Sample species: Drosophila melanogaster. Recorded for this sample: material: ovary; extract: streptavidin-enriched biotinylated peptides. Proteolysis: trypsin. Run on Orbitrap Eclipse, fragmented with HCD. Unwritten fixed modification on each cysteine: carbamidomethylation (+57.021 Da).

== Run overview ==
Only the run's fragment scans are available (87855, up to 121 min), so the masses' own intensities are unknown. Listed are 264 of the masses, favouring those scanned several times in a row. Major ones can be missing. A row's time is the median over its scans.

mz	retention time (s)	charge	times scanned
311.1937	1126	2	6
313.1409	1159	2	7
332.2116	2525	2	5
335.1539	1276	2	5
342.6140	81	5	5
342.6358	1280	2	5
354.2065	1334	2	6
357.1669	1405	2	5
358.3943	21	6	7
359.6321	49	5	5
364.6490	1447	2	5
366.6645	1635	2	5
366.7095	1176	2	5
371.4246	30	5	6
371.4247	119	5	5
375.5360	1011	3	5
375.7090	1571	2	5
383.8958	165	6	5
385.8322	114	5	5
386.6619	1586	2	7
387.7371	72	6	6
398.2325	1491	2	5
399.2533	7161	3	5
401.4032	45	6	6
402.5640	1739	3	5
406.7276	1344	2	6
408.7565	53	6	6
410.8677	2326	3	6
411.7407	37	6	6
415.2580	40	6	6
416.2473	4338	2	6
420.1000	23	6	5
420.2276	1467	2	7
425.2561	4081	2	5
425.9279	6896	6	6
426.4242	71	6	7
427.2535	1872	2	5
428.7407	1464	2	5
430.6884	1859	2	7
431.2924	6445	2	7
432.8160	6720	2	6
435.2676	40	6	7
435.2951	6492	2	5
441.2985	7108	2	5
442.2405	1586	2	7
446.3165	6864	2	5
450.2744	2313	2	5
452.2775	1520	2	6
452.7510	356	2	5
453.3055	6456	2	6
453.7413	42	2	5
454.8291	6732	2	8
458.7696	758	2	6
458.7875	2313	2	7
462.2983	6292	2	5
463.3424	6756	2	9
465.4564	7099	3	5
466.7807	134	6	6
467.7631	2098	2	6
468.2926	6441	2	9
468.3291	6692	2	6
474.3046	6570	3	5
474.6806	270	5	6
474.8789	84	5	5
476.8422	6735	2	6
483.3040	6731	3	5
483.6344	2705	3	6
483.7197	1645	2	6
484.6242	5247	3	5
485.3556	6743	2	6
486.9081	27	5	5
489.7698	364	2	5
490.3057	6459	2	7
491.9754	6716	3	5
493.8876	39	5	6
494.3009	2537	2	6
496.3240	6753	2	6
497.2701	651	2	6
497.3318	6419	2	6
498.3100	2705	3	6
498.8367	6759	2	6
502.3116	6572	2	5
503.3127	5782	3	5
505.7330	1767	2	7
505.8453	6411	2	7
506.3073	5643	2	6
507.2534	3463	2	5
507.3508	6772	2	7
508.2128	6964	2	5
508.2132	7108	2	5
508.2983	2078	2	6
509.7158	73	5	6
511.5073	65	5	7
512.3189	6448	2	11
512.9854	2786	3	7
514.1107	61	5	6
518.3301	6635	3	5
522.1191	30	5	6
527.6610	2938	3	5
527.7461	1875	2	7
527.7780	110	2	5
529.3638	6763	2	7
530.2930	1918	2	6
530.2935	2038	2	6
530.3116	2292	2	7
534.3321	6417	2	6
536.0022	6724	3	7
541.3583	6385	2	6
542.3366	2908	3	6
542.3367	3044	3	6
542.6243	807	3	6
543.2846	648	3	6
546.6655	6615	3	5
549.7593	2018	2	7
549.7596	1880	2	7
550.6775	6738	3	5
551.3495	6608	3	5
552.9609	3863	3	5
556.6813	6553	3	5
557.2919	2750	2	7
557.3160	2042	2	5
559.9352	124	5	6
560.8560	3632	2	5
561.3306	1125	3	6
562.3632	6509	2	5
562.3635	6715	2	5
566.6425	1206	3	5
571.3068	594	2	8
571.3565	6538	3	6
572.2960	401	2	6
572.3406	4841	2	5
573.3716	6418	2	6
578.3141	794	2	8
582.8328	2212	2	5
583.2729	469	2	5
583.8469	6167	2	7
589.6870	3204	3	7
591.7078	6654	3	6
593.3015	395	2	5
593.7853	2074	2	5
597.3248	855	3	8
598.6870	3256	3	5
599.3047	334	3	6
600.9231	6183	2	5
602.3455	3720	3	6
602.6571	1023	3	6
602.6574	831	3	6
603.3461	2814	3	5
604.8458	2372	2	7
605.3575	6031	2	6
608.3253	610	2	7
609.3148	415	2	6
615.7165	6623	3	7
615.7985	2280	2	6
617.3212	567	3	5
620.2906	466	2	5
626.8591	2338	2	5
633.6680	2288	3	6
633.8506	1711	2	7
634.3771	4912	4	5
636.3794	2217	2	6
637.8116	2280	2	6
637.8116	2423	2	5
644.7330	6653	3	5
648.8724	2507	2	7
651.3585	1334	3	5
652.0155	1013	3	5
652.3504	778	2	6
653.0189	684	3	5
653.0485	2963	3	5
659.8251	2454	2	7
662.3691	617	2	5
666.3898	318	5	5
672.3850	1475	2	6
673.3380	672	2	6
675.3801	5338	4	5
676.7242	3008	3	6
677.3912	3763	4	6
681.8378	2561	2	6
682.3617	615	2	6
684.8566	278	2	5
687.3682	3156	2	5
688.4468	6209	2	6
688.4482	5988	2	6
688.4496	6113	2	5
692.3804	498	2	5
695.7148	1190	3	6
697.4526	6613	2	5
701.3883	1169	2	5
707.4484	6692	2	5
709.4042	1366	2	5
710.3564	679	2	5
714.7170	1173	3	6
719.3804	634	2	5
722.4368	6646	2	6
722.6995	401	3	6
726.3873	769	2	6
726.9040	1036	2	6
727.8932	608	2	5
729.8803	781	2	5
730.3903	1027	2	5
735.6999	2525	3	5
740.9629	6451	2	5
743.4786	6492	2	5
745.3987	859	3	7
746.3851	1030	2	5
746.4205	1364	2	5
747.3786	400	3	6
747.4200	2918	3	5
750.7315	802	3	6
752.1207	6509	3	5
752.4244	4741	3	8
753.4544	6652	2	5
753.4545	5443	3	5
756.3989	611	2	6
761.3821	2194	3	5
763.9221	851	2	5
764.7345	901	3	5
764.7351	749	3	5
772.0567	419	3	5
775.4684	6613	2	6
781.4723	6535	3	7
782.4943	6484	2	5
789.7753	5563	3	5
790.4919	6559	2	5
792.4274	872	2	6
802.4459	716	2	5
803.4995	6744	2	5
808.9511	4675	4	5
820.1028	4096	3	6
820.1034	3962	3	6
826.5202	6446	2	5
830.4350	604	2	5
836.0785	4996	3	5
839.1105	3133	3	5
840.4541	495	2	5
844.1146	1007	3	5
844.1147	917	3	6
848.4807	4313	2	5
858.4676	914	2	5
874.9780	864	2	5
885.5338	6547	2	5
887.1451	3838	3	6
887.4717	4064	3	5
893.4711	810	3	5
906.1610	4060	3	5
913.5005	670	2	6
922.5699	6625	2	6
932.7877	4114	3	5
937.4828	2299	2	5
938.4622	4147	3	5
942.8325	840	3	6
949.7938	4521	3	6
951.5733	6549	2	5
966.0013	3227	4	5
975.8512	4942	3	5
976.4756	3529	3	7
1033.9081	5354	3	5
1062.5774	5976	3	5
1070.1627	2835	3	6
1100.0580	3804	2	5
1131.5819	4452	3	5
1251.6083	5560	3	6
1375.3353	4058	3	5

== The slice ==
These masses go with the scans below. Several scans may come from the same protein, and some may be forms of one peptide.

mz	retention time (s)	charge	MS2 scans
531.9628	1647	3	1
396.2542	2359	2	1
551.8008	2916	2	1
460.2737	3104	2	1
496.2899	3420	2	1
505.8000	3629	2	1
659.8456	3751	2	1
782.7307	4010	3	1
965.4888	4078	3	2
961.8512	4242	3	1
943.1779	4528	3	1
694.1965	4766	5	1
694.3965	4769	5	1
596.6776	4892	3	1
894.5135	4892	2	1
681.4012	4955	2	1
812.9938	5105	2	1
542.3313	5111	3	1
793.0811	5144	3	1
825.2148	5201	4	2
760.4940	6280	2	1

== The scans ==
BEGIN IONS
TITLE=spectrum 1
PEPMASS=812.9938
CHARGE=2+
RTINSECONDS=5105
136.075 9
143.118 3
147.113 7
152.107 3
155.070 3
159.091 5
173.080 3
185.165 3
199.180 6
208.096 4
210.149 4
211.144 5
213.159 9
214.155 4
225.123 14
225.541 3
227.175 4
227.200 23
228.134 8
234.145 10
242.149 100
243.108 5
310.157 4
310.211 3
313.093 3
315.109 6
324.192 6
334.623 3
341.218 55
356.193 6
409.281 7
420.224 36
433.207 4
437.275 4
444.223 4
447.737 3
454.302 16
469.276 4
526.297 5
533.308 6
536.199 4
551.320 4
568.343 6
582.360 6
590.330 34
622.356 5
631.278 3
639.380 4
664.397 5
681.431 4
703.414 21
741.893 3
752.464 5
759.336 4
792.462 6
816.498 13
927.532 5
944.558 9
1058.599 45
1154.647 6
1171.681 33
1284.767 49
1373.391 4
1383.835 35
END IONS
Peptide matches: {"LQVLLNQLLGIWSK": "99%"}
Interpreted peaks: y1 (147.11) | y2 (234.15) | y3 (420.22) | y4 (533.31) | y5 (590.33) | y6 (703.41) | y7 (816.50) | y8 (944.56) | y9 (1058.60) | y10 (1171.68) | y11 (1284.77) | y12 (1383.84) | b2 (242.15) | b3 (341.22) | b4 (454.30) | b6 (681.43) | y8-NH3 (927.53) | y10-NH3 (1154.65) | b2-NH3 (225.12) | b3-NH3 (324.19) | b4-NH3 (437.28) | b6-NH3 (664.40) | b7-NH3 (792.46) | a2 (214.16) | int(VL-CO) (185.17) | int(LL-CO) (199.18) | int(VL) (213.16) | int(LL) (227.18) | int(QV) (228.13) | int(NQ) (243.11) | int(LNQ) (356.19) | int(GIWS) (444.22) | int(LLNQ) (469.28) | Imm-W (159.09)

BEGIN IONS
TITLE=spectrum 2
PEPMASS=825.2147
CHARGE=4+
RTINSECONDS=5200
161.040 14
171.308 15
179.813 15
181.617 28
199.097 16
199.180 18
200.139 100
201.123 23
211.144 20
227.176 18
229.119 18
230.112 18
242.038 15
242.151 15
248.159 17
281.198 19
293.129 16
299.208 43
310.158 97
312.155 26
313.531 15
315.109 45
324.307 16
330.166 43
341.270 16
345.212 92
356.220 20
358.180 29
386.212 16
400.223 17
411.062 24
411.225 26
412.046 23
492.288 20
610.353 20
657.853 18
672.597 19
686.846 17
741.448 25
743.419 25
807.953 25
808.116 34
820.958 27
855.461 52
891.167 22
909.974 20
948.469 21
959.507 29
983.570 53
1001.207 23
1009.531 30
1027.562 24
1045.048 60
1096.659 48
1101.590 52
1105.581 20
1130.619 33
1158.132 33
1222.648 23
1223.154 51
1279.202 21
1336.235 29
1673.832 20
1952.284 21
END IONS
Peptide matches: {"AKVETVILELIATVKQTNSEFKFSYLPTK": "90%"}
Interpreted peaks: y2 (248.16) | y3 (345.21) | y7 (855.46) | y9 (1130.62) | y17^2+ (1009.53) | y18^2+ (1045.05) | y19^2+ (1101.59) | y21^2+ (1222.65) | y22^2+ (1279.20) | b2 (200.14) | b3 (299.21) | b7 (741.45) | b9 (983.57) | b9^2+ (492.29) | b10 (1096.66) | b21^2+ (1158.13) | b3-H2O (281.20) | b4-NH3 (411.23) | b6-H2O (610.35) | precursor-NH3^4+ (820.96) | int(IL-CO) (199.18) | int(TV) (201.12) | int(LP) (211.14) | int(IL) (227.18) | int(VE) (229.12) | int(QT) (230.11) | int(VET-H2O) (312.16) | int(VET) (330.17) | y21^2+ iso1 (1223.15)

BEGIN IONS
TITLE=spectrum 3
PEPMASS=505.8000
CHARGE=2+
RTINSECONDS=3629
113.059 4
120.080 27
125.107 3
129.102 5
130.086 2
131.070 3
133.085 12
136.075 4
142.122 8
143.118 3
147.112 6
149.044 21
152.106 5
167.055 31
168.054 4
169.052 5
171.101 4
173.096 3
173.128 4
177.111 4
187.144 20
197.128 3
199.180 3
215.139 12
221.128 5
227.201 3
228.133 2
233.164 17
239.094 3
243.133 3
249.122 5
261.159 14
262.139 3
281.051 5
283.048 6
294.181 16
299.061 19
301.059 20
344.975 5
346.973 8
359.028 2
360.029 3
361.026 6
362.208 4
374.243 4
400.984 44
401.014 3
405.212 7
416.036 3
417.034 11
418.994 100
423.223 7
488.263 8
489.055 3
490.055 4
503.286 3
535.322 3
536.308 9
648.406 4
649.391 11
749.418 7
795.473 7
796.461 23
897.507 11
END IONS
Peptide matches: no confident match

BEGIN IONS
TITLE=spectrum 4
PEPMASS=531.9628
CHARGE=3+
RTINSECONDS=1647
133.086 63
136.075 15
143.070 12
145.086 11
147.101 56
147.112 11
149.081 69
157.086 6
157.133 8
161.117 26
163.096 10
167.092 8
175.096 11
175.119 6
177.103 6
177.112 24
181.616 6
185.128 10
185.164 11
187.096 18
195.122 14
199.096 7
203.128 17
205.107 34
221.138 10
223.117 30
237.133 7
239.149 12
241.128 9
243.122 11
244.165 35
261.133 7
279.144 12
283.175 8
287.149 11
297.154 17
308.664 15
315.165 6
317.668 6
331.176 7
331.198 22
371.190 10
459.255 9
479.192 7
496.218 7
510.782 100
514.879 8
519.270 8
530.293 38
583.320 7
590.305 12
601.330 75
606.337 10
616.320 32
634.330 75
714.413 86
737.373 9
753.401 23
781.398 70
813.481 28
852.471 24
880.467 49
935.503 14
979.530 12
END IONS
Peptide matches: {"RFTQTFVLAAQSPK": "99%"}
Interpreted peaks: y1 (147.11) | y2 (244.17) | y3 (331.20) | y4 (459.26) | y5 (530.29) | y6 (601.33) | y7 (714.41) | y8 (813.48) | b5 (634.33) | b5^2+ (317.67) | b6 (781.40) | b7 (880.47) | y6-H2O (583.32) | b2-NH3 (287.15) | b5-H2O (616.32) | b5-H2O^2+ (308.66) | a5 (606.34) | a6 (753.40) | a7 (852.47) | int(LA-CO) (157.13) | int(LA) (185.13)

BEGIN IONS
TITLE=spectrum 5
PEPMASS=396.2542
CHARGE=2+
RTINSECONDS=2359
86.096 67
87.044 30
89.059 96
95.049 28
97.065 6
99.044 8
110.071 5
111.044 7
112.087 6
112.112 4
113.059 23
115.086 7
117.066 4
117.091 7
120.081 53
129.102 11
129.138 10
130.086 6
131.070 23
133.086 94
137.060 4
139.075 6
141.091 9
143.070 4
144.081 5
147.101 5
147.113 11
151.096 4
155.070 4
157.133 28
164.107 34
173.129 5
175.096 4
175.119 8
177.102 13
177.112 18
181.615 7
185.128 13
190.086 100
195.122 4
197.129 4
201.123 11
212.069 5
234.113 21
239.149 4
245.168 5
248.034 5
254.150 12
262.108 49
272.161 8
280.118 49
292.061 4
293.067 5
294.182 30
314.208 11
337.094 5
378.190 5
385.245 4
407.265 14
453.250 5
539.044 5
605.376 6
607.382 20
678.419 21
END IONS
Peptide matches: {"LASLLFK": "90%"}
Interpreted peaks: y1 (147.11) | y2 (294.18) | y3 (407.27) | y5 (607.38) | y6 (678.42) | b2 (185.13) | b3 (272.16) | b4 (385.25) | y1-H2O (129.10) | y1-NH3 (130.09) | b3-H2O (254.15) | a2 (157.13) | int(SLL) (314.21) | Imm-L/I (86.10) | Imm-F (120.08)

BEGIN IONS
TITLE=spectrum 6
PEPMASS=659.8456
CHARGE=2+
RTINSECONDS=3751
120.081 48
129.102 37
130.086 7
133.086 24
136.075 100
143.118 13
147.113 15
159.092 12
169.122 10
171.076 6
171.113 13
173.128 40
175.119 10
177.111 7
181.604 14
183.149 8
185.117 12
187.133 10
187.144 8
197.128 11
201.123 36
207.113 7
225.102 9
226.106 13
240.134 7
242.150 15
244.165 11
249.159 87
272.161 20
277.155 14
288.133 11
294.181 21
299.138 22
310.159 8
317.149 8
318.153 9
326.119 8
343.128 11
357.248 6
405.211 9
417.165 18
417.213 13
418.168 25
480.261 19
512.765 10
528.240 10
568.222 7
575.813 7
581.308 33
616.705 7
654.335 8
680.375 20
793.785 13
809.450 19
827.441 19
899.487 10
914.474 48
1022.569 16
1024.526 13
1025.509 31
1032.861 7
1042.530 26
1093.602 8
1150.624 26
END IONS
Peptide matches: {"YLQSFVTWFK": "99%"}
Interpreted peaks: y1 (147.11) | y2 (294.18) | y3 (480.26) | y4 (581.31) | y5 (680.38) | y6 (827.44) | y7 (914.47) | y8 (1042.53) | b2 (277.16) | b3 (405.21) | b8 (1025.51) | y1-H2O (129.10) | y1-NH3 (130.09) | y8-H2O (1024.53) | y8-H2O^2+ (512.77) | a2 (249.16) | int(VT-CO) (173.13) | int(VT) (201.12) | int(LQ) (242.15) | int(TW) (288.13) | Imm-F (120.08) | Imm-Y (136.08) | Imm-W (159.09)

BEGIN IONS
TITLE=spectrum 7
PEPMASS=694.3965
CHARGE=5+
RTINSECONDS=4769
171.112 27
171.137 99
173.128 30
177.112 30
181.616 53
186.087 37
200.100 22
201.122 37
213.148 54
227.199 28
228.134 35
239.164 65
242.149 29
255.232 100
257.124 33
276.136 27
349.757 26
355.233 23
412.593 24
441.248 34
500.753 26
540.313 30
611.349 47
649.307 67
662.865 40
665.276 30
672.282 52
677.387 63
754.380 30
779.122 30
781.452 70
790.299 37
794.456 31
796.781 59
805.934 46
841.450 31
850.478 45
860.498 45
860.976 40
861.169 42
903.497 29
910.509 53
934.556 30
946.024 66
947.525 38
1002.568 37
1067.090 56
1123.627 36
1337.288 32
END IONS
Peptide matches: {"IGIAGQALGIGQAALELAVDYAQKRQAFGKPIAK with an M+1 precursor": "90%"}
Interpreted peaks: y15^2+ (860.98) | y16^2+ (910.51) | y17^2+ (946.02) | y18^2+ (1002.57) | y19^2+ (1067.09) | y20^2+ (1123.63) | y22^3+ (796.78) | b2 (171.11) | b4 (355.23) | b6 (540.31) | b7 (611.35) | b9 (781.45) | y2-NH3 (201.12) | int(GIG) (228.13) | int(GIA) (242.15) | int(AGQ) (257.12)

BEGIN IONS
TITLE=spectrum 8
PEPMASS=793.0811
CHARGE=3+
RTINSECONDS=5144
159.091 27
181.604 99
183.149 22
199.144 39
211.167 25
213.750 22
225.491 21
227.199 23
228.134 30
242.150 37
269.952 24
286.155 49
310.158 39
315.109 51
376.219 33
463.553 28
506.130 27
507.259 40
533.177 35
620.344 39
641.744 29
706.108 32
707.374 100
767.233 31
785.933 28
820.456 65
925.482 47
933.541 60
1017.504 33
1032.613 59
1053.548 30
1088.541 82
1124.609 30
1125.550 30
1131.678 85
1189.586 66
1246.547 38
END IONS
Peptide matches: {"VWESVCSNNGIVVLLSLMQTK": "90%"}
Interpreted peaks: y3 (376.22) | y4 (507.26) | y5 (620.34) | y6 (707.37) | y7 (820.46) | y8 (933.54) | y9 (1032.61) | y10 (1131.68) | b2 (286.16) | b11 (1246.55) | Imm-W (159.09)

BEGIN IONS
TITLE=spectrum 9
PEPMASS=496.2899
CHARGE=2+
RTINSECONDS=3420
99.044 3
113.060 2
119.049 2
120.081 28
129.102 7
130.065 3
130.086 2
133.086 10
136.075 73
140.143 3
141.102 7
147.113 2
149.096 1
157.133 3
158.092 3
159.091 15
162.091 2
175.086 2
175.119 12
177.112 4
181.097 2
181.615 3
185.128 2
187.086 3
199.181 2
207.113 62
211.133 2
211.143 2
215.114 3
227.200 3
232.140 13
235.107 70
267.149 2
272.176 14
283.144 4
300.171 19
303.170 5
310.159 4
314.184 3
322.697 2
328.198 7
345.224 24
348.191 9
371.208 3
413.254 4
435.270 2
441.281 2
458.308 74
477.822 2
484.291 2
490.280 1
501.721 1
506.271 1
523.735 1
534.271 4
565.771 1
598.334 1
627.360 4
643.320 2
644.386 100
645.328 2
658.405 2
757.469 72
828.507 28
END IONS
Peptide matches: {"YALWILGR": "99%"}
Interpreted peaks: y1 (175.12) | y2 (232.14) | y3 (345.22) | y4 (458.31) | y5 (644.39) | y5^2+ (322.70) | y6 (757.47) | y7 (828.51) | b2 (235.11) | b3 (348.19) | b4 (534.27) | y1-NH3 (158.09) | y2-NH3 (215.11) | y3-NH3 (328.20) | y4-NH3 (441.28) | y5-NH3 (627.36) | y5-NH3^2+ (314.18) | a2 (207.11) | int(AL-CO) (157.13) | int(AL) (185.13) | int(LW-CO) (272.18) | int(LW) (300.17) | int(ALW) (371.21) | int(LWI) (413.25) | int(ALWI) (484.29) | Imm-Y (136.08) | Imm-W (159.09)

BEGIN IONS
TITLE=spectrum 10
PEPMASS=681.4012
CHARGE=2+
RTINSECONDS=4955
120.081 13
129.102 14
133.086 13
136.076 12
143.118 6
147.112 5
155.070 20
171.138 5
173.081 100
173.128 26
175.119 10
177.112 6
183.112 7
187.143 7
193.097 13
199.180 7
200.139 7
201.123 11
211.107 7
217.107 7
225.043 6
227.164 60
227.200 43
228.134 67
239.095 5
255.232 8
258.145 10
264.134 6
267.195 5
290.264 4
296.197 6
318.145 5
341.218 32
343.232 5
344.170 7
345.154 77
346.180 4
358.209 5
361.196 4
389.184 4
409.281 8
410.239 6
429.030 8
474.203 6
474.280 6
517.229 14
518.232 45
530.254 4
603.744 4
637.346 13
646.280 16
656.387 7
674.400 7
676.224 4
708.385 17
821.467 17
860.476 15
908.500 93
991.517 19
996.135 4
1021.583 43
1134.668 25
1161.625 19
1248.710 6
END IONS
Peptide matches: {"LNLISLAYLWR": "99%"}
Interpreted peaks: y1 (175.12) | y2 (361.20) | y3 (474.28) | y4 (637.35) | y5 (708.39) | y6 (821.47) | y7 (908.50) | y8 (1021.58) | y9 (1134.67) | y10 (1248.71) | b2 (228.13) | b3 (341.22) | y2-NH3 (344.17) | y5-NH3^2+ (346.18) | b2-NH3 (211.11) | a2 (200.14) | Imm-Y (136.08)

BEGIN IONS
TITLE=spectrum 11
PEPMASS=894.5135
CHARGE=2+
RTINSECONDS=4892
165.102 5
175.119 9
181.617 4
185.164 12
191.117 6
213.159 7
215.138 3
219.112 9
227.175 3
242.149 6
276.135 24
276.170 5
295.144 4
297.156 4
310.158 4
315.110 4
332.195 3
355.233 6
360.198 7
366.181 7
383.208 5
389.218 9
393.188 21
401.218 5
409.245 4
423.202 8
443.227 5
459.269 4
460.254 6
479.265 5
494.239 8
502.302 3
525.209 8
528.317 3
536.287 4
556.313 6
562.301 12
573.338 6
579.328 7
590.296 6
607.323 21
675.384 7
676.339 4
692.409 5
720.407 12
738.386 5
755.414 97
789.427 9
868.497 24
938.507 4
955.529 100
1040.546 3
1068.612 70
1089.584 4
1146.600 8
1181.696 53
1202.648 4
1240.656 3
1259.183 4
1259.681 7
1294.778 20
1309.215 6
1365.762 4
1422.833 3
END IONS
Peptide matches: {"AFFQLLISLPAQVANR": "99%"}
Interpreted peaks: y1 (175.12) | y3 (360.20) | y4 (459.27) | y7 (755.41) | y8 (868.50) | y9 (955.53) | y10 (1068.61) | y11 (1181.70) | y12 (1294.78) | y13 (1422.83) | b2 (219.11) | b3 (366.18) | b4 (494.24) | b5 (607.32) | b6 (720.41) | y7-NH3 (738.39) | y9-NH3 (938.51) | b5-NH3 (590.30) | a2 (191.12) | a5 (579.33) | a6 (692.41) | int(LL) (227.18) | int(QL) (242.15) | int(FQ) (276.14) | int(FF) (295.14) | int(PAQ) (297.16) | int(QLL) (355.23) | int(FQL) (389.22) | int(FFQ) (423.20) | int(FQLL) (502.30) | int(FFQL) (536.29)

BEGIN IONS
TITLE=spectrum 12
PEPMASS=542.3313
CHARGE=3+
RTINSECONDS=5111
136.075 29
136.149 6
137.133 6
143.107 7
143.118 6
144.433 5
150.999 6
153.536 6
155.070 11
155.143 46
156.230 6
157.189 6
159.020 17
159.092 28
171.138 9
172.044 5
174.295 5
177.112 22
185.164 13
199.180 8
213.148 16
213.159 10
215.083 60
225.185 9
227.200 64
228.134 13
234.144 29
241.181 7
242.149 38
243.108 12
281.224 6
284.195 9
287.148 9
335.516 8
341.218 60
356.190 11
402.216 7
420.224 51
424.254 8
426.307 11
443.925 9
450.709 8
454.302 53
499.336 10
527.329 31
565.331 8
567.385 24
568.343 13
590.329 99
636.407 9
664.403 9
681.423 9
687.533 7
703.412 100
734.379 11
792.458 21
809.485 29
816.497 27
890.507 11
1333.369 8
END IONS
The same neutral mass as scan 1, in a different charge state and at about the same time. The peaks in common include that scan's b3, b4, b6, y2, y3, y5, y6 and y7.
Peptide matches: {"LQVLLNQLLGIWSK": "99%"}
Interpreted peaks: y2 (234.14) | y3 (420.22) | y5 (590.33) | y6 (703.41) | y7 (816.50) | b2 (242.15) | b3 (341.22) | b4 (454.30) | b5 (567.39) | b6 (681.42) | b7 (809.49) | y3-H2O (402.22) | b6-NH3 (664.40) | b7-NH3 (792.46) | a4 (426.31) | int(VL-CO) (185.16) | int(VL) (213.16) | int(QV) (228.13) | int(NQ) (243.11) | int(LLG) (284.20) | int(LNQ) (356.19) | Imm-W (159.09)

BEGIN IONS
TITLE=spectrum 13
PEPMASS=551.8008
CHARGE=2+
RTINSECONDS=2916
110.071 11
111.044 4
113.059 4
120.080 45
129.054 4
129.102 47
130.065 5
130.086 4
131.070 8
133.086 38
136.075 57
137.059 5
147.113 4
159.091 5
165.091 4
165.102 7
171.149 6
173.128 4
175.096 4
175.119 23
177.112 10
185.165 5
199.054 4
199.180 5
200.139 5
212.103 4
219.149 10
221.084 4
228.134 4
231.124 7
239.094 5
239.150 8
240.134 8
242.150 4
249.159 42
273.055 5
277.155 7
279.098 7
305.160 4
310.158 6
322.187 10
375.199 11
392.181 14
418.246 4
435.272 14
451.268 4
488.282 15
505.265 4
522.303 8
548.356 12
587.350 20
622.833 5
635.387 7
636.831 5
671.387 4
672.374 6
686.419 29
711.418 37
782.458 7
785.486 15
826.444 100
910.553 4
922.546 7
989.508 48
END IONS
Peptide matches: {"IYDYILFR": "99%"}
Interpreted peaks: y1 (175.12) | y2 (322.19) | y3 (435.27) | y4 (548.36) | y5 (711.42) | y6 (826.44) | y7 (989.51) | b2 (277.16) | b3 (392.18) | y2-NH3 (305.16) | y3-NH3 (418.25) | a2 (249.16) | int(YD) (279.10) | int(DYIL) (505.27) | Imm-F (120.08) | Imm-Y (136.08)

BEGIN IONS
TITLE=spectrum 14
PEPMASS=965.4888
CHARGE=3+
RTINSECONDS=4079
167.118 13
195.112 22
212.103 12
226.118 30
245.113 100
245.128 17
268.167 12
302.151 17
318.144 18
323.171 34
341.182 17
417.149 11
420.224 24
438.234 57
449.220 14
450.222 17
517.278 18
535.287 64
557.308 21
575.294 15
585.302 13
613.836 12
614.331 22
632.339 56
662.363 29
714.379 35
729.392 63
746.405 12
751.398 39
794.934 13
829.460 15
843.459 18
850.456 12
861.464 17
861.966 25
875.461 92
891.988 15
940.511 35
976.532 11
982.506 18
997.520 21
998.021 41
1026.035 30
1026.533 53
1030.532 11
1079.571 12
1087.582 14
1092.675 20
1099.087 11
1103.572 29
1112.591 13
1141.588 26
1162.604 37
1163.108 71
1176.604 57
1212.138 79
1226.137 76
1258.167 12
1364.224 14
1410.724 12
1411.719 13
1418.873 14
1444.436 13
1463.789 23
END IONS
Peptide matches: not identified

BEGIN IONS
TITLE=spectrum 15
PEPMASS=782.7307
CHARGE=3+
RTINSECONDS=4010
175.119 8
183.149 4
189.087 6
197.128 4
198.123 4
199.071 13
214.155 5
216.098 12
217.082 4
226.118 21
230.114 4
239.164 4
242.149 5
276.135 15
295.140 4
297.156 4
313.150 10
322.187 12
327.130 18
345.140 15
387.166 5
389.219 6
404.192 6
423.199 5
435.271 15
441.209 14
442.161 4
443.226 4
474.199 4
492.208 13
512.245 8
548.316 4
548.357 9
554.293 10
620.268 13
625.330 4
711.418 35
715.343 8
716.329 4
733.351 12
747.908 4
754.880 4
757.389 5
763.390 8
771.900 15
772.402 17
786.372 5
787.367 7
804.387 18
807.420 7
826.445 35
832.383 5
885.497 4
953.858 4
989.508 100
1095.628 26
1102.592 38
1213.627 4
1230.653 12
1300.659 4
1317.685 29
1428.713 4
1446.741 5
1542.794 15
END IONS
Relative to scan 13, this peptide measures about 1243.58 Da heavier. Recurring here: scan 13's y1, y2, y3, y4, y5, y6 and y7.
Peptide matches: {"DTQFQIAPQSQIYDYILFR": "99%"}
Interpreted peaks: y1 (175.12) | y2 (322.19) | y3 (435.27) | y4 (548.36) | y5 (711.42) | y6 (826.45) | y7 (989.51) | y8 (1102.59) | y9 (1230.65) | y10 (1317.69) | y12 (1542.79) | y12^2+ (771.90) | y13^2+ (807.42) | b2 (217.08) | b3 (345.14) | b4 (492.21) | b5 (620.27) | b6 (733.35) | b7 (804.39) | y9-NH3 (1213.63) | y10-NH3 (1300.66) | y11-NH3 (1428.71) | y12-NH3^2+ (763.39) | b2-H2O (199.07) | b3-H2O (327.13) | b4-H2O (474.20) | b6-H2O (715.34) | b6-NH3 (716.33) | b7-H2O (786.37) | b7-NH3 (787.37) | a2 (189.09) | int(PQ-CO) (198.12) | int(QI-CO) (214.16) | int(QS) (216.10) | int(PQ) (226.12) | int(TQ) (230.11) | int(QI) (242.15) | int(QF) (276.14) | int(PQS-H2O) (295.14) | int(APQ) (297.16) | int(PQS) (313.15) | int(FQI) (389.22) | int(QFQ) (404.19) | int(PQSQ) (441.21) | int(YDY) (442.16) | int(PQSQI) (554.29) | y12^2+ iso1 (772.40)

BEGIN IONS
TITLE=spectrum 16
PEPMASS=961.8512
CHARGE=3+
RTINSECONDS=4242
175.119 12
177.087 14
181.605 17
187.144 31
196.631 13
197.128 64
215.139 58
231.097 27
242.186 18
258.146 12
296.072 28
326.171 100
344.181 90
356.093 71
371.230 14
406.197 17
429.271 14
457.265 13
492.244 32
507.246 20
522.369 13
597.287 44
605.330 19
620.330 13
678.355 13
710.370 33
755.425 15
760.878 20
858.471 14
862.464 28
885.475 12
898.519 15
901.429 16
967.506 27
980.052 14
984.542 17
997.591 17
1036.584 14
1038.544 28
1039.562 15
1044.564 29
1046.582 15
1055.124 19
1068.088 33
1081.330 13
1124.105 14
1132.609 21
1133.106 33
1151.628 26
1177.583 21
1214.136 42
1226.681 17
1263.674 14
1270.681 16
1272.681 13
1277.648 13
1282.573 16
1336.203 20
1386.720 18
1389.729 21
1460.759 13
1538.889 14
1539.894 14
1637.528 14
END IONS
Peptide matches: {"ITEIYEGTSEIQRLVIAGSILKEYAS": "99%"}
Interpreted peaks: y2 (177.09) | y5 (597.29) | y6 (710.37) | y9 (967.51) | y10 (1038.54) | y11 (1151.63) | y20^2+ (1068.09) | y21^2+ (1132.61) | y22^2+ (1214.14) | y23^2+ (1270.68) | b2 (215.14) | b3 (344.18) | b4 (457.27) | b5 (620.33) | b13^2+ (760.88) | y18-H2O^2+ (980.05) | b2-H2O (197.13) | b3-H2O (326.17) | a2 (187.14) | a4 (429.27) | int(TE) (231.10) | int(LK) (242.19) | int(KE) (258.15) | int(LKE) (371.23) | int(EIY) (406.20) | int(KEYA) (492.24) | int(TEIY) (507.25) | y21^2+ iso1 (1133.11)

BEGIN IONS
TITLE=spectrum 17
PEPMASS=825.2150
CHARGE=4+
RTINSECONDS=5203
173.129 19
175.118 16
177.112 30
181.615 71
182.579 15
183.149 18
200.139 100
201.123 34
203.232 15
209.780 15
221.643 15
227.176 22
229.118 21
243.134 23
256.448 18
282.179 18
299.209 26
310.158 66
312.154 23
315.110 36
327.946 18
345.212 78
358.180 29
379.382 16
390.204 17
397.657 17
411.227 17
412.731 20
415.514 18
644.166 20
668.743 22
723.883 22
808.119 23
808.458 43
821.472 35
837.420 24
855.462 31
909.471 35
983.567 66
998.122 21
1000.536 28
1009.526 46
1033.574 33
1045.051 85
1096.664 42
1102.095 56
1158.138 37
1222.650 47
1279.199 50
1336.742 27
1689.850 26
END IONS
Same precursor as scan 2 and at about the same time. Recurring here: that scan's b10, b21^2+, y3, y7, y17^2+, y18^2+, y21^2+ and y22^2+.
Peptide matches: {"AKVETVILELIATVKQTNSEFKFSYLPTK": "90%"}
Interpreted peaks: y3 (345.21) | y7 (855.46) | y14 (1689.85) | y15^2+ (909.47) | y17^2+ (1009.53) | y18^2+ (1045.05) | y21^2+ (1222.65) | y22^2+ (1279.20) | y26^3+ (1000.54) | y27^3+ (1033.57) | b2 (200.14) | b3 (299.21) | b9 (983.57) | b10 (1096.66) | b21^2+ (1158.14) | b3-NH3 (282.18) | b4-NH3 (411.23) | int(TV-CO) (173.13) | int(TV) (201.12) | int(IL) (227.18) | int(VE) (229.12) | int(LE) (243.13)

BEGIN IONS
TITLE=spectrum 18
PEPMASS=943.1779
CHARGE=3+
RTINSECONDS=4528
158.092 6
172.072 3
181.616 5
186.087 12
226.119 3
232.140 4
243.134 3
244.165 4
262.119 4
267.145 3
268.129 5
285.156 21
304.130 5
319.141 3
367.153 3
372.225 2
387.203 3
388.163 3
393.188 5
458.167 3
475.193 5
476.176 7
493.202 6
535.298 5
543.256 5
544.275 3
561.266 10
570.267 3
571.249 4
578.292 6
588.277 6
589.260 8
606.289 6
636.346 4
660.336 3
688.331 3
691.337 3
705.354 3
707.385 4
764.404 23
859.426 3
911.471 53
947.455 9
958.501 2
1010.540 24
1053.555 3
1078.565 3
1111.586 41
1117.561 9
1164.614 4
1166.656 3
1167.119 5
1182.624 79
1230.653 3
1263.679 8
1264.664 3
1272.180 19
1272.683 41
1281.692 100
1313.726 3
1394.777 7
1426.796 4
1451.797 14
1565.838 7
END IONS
Peptide matches: {"NAVPLSESVGRIGGIFIGIGQAFGDQPK": "90%"}
Interpreted peaks: y2 (244.17) | y3 (372.23) | y5 (544.28) | y6 (691.34) | y9 (947.46) | y11 (1117.56) | y12 (1230.65) | y23^2+ (1167.12) | y25^2+ (1272.18) | b2 (186.09) | b3 (285.16) | b3-H2O (267.15) | b3-NH3 (268.13) | b13-NH3 (1263.68) | a2 (158.09) | y25^2+ iso1 (1272.68)
Apparently also in the isolation window: SSFNGIVATVFGATGFVGR (2+, m/z 943.99): y2 (232.14) | b5 (493.20) | y5 (535.30) | b6 (606.29) | y6 (636.35) | b7 (705.35) | y7 (707.39) | y8 (764.40) | y9 (911.47) | y10 (1010.54) | y11 (1111.59) | y12 (1182.62) | y13 (1281.69) | y14 (1394.78) | y15 (1451.80) | y16 (1565.84)

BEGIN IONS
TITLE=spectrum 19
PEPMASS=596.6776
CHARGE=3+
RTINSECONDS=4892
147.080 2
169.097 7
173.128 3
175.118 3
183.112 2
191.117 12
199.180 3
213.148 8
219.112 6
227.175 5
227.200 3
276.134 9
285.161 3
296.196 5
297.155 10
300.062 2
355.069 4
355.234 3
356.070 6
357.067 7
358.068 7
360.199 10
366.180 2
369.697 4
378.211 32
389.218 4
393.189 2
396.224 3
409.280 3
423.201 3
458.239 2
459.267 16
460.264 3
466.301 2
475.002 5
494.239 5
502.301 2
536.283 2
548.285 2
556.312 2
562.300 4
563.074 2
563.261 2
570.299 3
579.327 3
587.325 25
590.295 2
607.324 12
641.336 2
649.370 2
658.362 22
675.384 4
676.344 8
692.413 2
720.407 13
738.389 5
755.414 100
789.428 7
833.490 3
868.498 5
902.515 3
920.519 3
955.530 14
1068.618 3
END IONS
Same neutral mass as scan 11, at another charge and at about the same time. The peaks in common include scan 11's b6, y1, y3, y4, y7, y8, y9 and y10.
Peptide matches: {"AFFQLLISLPAQVANR": "99%"}
Interpreted peaks: y1 (175.12) | y3 (360.20) | y4 (459.27) | y5 (587.33) | y6 (658.36) | y7 (755.41) | y7^2+ (378.21) | y8 (868.50) | y9 (955.53) | y10 (1068.62) | b2 (219.11) | b3 (366.18) | b4 (494.24) | b5 (607.32) | b6 (720.41) | b7 (833.49) | b8 (920.52) | y5-NH3 (570.30) | y6-NH3 (641.34) | y7-NH3 (738.39) | y7-NH3^2+ (369.70) | b5-NH3 (590.30) | b8-H2O (902.52) | a2 (191.12) | a5 (579.33) | a6 (692.41) | int(PA) (169.10) | int(LL-CO) (199.18) | int(LL) (227.18) | int(FQ) (276.13) | int(PAQ) (297.16) | int(QLL) (355.23) | int(FQL) (389.22) | int(PAQV) (396.22) | int(FFQ) (423.20) | int(FQLL) (502.30) | int(FFQL) (536.28)

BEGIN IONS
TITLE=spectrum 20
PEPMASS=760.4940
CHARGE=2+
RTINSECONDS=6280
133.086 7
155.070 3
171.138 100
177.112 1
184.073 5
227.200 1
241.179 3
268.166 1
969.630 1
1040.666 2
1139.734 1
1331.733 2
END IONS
Peptide matches: {"APVLVALALIELGLK": "90%"}
Interpreted peaks: y9 (969.63) | y10 (1040.67) | y11 (1139.73) | b3 (268.17)

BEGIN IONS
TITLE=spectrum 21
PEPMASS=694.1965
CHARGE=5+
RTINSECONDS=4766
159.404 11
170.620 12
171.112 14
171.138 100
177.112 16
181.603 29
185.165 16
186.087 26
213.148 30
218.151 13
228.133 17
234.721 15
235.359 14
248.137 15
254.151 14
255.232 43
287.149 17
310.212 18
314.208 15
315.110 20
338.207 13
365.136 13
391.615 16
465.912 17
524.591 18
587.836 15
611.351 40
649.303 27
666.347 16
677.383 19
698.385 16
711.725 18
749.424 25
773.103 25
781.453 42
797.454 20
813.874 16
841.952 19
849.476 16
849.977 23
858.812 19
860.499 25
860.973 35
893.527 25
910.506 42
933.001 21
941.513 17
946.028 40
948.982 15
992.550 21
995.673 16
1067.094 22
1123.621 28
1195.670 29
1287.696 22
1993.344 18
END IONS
Peptide matches: {"IGIAGQALGIGQAALELAVDYAQKRQAFGKPIAK": "90%"}
Interpreted peaks: y2 (218.15) | y15^2+ (860.97) | y16^2+ (910.51) | y17^2+ (946.03) | y19^2+ (1067.09) | y19^3+ (711.73) | y20^2+ (1123.62) | y20^3+ (749.42) | y21^3+ (773.10) | b2 (171.11) | b7 (611.35) | b9 (781.45) | y3-NH3 (314.21) | int(GIG) (228.13)

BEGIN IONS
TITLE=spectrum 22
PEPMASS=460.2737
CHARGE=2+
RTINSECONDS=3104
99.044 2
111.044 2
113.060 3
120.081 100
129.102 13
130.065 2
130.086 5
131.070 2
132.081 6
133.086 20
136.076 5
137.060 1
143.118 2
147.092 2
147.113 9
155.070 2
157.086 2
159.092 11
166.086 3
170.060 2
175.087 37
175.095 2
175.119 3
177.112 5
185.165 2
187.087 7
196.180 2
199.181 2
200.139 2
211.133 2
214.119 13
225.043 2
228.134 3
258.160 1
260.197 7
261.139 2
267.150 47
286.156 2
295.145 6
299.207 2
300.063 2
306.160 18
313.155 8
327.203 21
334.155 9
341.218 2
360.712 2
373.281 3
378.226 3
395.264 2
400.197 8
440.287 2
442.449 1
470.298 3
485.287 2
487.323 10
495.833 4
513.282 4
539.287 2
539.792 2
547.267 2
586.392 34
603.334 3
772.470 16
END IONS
Peptide matches: {"FWVNLIK": "99%"}
Interpreted peaks: y1 (147.11) | y2 (260.20) | y3 (373.28) | y4 (487.32) | y5 (586.39) | y6 (772.47) | b2 (334.16) | b4 (547.27) | y1-H2O (129.10) | y1-NH3 (130.09) | y4-NH3 (470.30) | y6-NH3^2+ (378.23) | a2 (306.16) | int(NL-CO) (200.14) | int(VN) (214.12) | int(NL) (228.13) | int(WV-CO) (258.16) | int(WV) (286.16) | int(VNL) (327.20) | int(NLI) (341.22) | int(WVN) (400.20) | int(VNLI) (440.29) | int(WVNL) (513.28) | Imm-F (120.08) | Imm-W (159.09)

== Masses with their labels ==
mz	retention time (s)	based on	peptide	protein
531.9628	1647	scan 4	RFTQTFVLAAQSPK	rin
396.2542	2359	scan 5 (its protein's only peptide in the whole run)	LASLLFK	muskelin (rests on one peptide)
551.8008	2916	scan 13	IYDYILFR	tral
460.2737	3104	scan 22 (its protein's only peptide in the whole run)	FWVNLIK	PlexA (rests on one peptide)
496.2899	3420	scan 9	YALWILGR	mahj
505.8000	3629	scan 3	unknown	-
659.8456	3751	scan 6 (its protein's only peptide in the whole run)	YLQSFVTWFK	Xpc (rests on one peptide)
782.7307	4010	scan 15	DTQFQIAPQSQIYDYILFR	tral
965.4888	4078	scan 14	unknown	-
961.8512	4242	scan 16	ITEIYEGTSEIQRLVIAGSILKEYAS	Arc42
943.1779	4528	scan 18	NAVPLSESVGRIGGIFIGIGQAFGDQPK	SH3PX1
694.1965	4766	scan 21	IGIAGQALGIGQAALELAVDYAQKRQAFGKPIAK	Arc42
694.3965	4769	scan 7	IGIAGQALGIGQAALELAVDYAQKRQAFGKPIAK with an M+1 precursor	Arc42
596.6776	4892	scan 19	AFFQLLISLPAQVANR	lqfR
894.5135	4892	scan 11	AFFQLLISLPAQVANR	lqfR
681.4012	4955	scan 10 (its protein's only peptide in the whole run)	LNLISLAYLWR	Dph6 (rests on one peptide)
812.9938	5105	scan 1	LQVLLNQLLGIWSK	lqfR
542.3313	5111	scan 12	LQVLLNQLLGIWSK	lqfR
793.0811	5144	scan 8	VWESVCSNNGIVVLLSLMQTK	mahj
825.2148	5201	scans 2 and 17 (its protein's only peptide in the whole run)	AKVETVILELIATVKQTNSEFKFSYLPTK	Uncharacterized protein, isoform H (Q9VG05) (rests on one peptide)
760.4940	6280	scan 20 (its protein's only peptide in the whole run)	APVLVALALIELGLK	PRL-1 (rests on one peptide)

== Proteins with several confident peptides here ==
- Scans 1, 11, 12 and 19: 2 peptides of Liquid facets-Related, isoform D (lqfR, Q8IN05). These scans cover residues 692-707 and 863-876 of its 1415 residues.
- Scans 7, 16 and 21: 2 peptides of Short-chain specific acyl-CoA dehydrogenase, mitochondrial (Arc42, Q9VDT1). These scans cover residues 266-299 and 380-405 of its 405 residues.
- Scans 8 and 9: 2 peptides of Protein mahjong (mahj, Q9W2F2). These scans cover residues 506-513 and 789-809 of its 1544 residues.
- Scans 13 and 15: 2 peptides of Trailer hitch, isoform H (tral, M9PF20). These scans cover residues 50-68 of its 657 residues.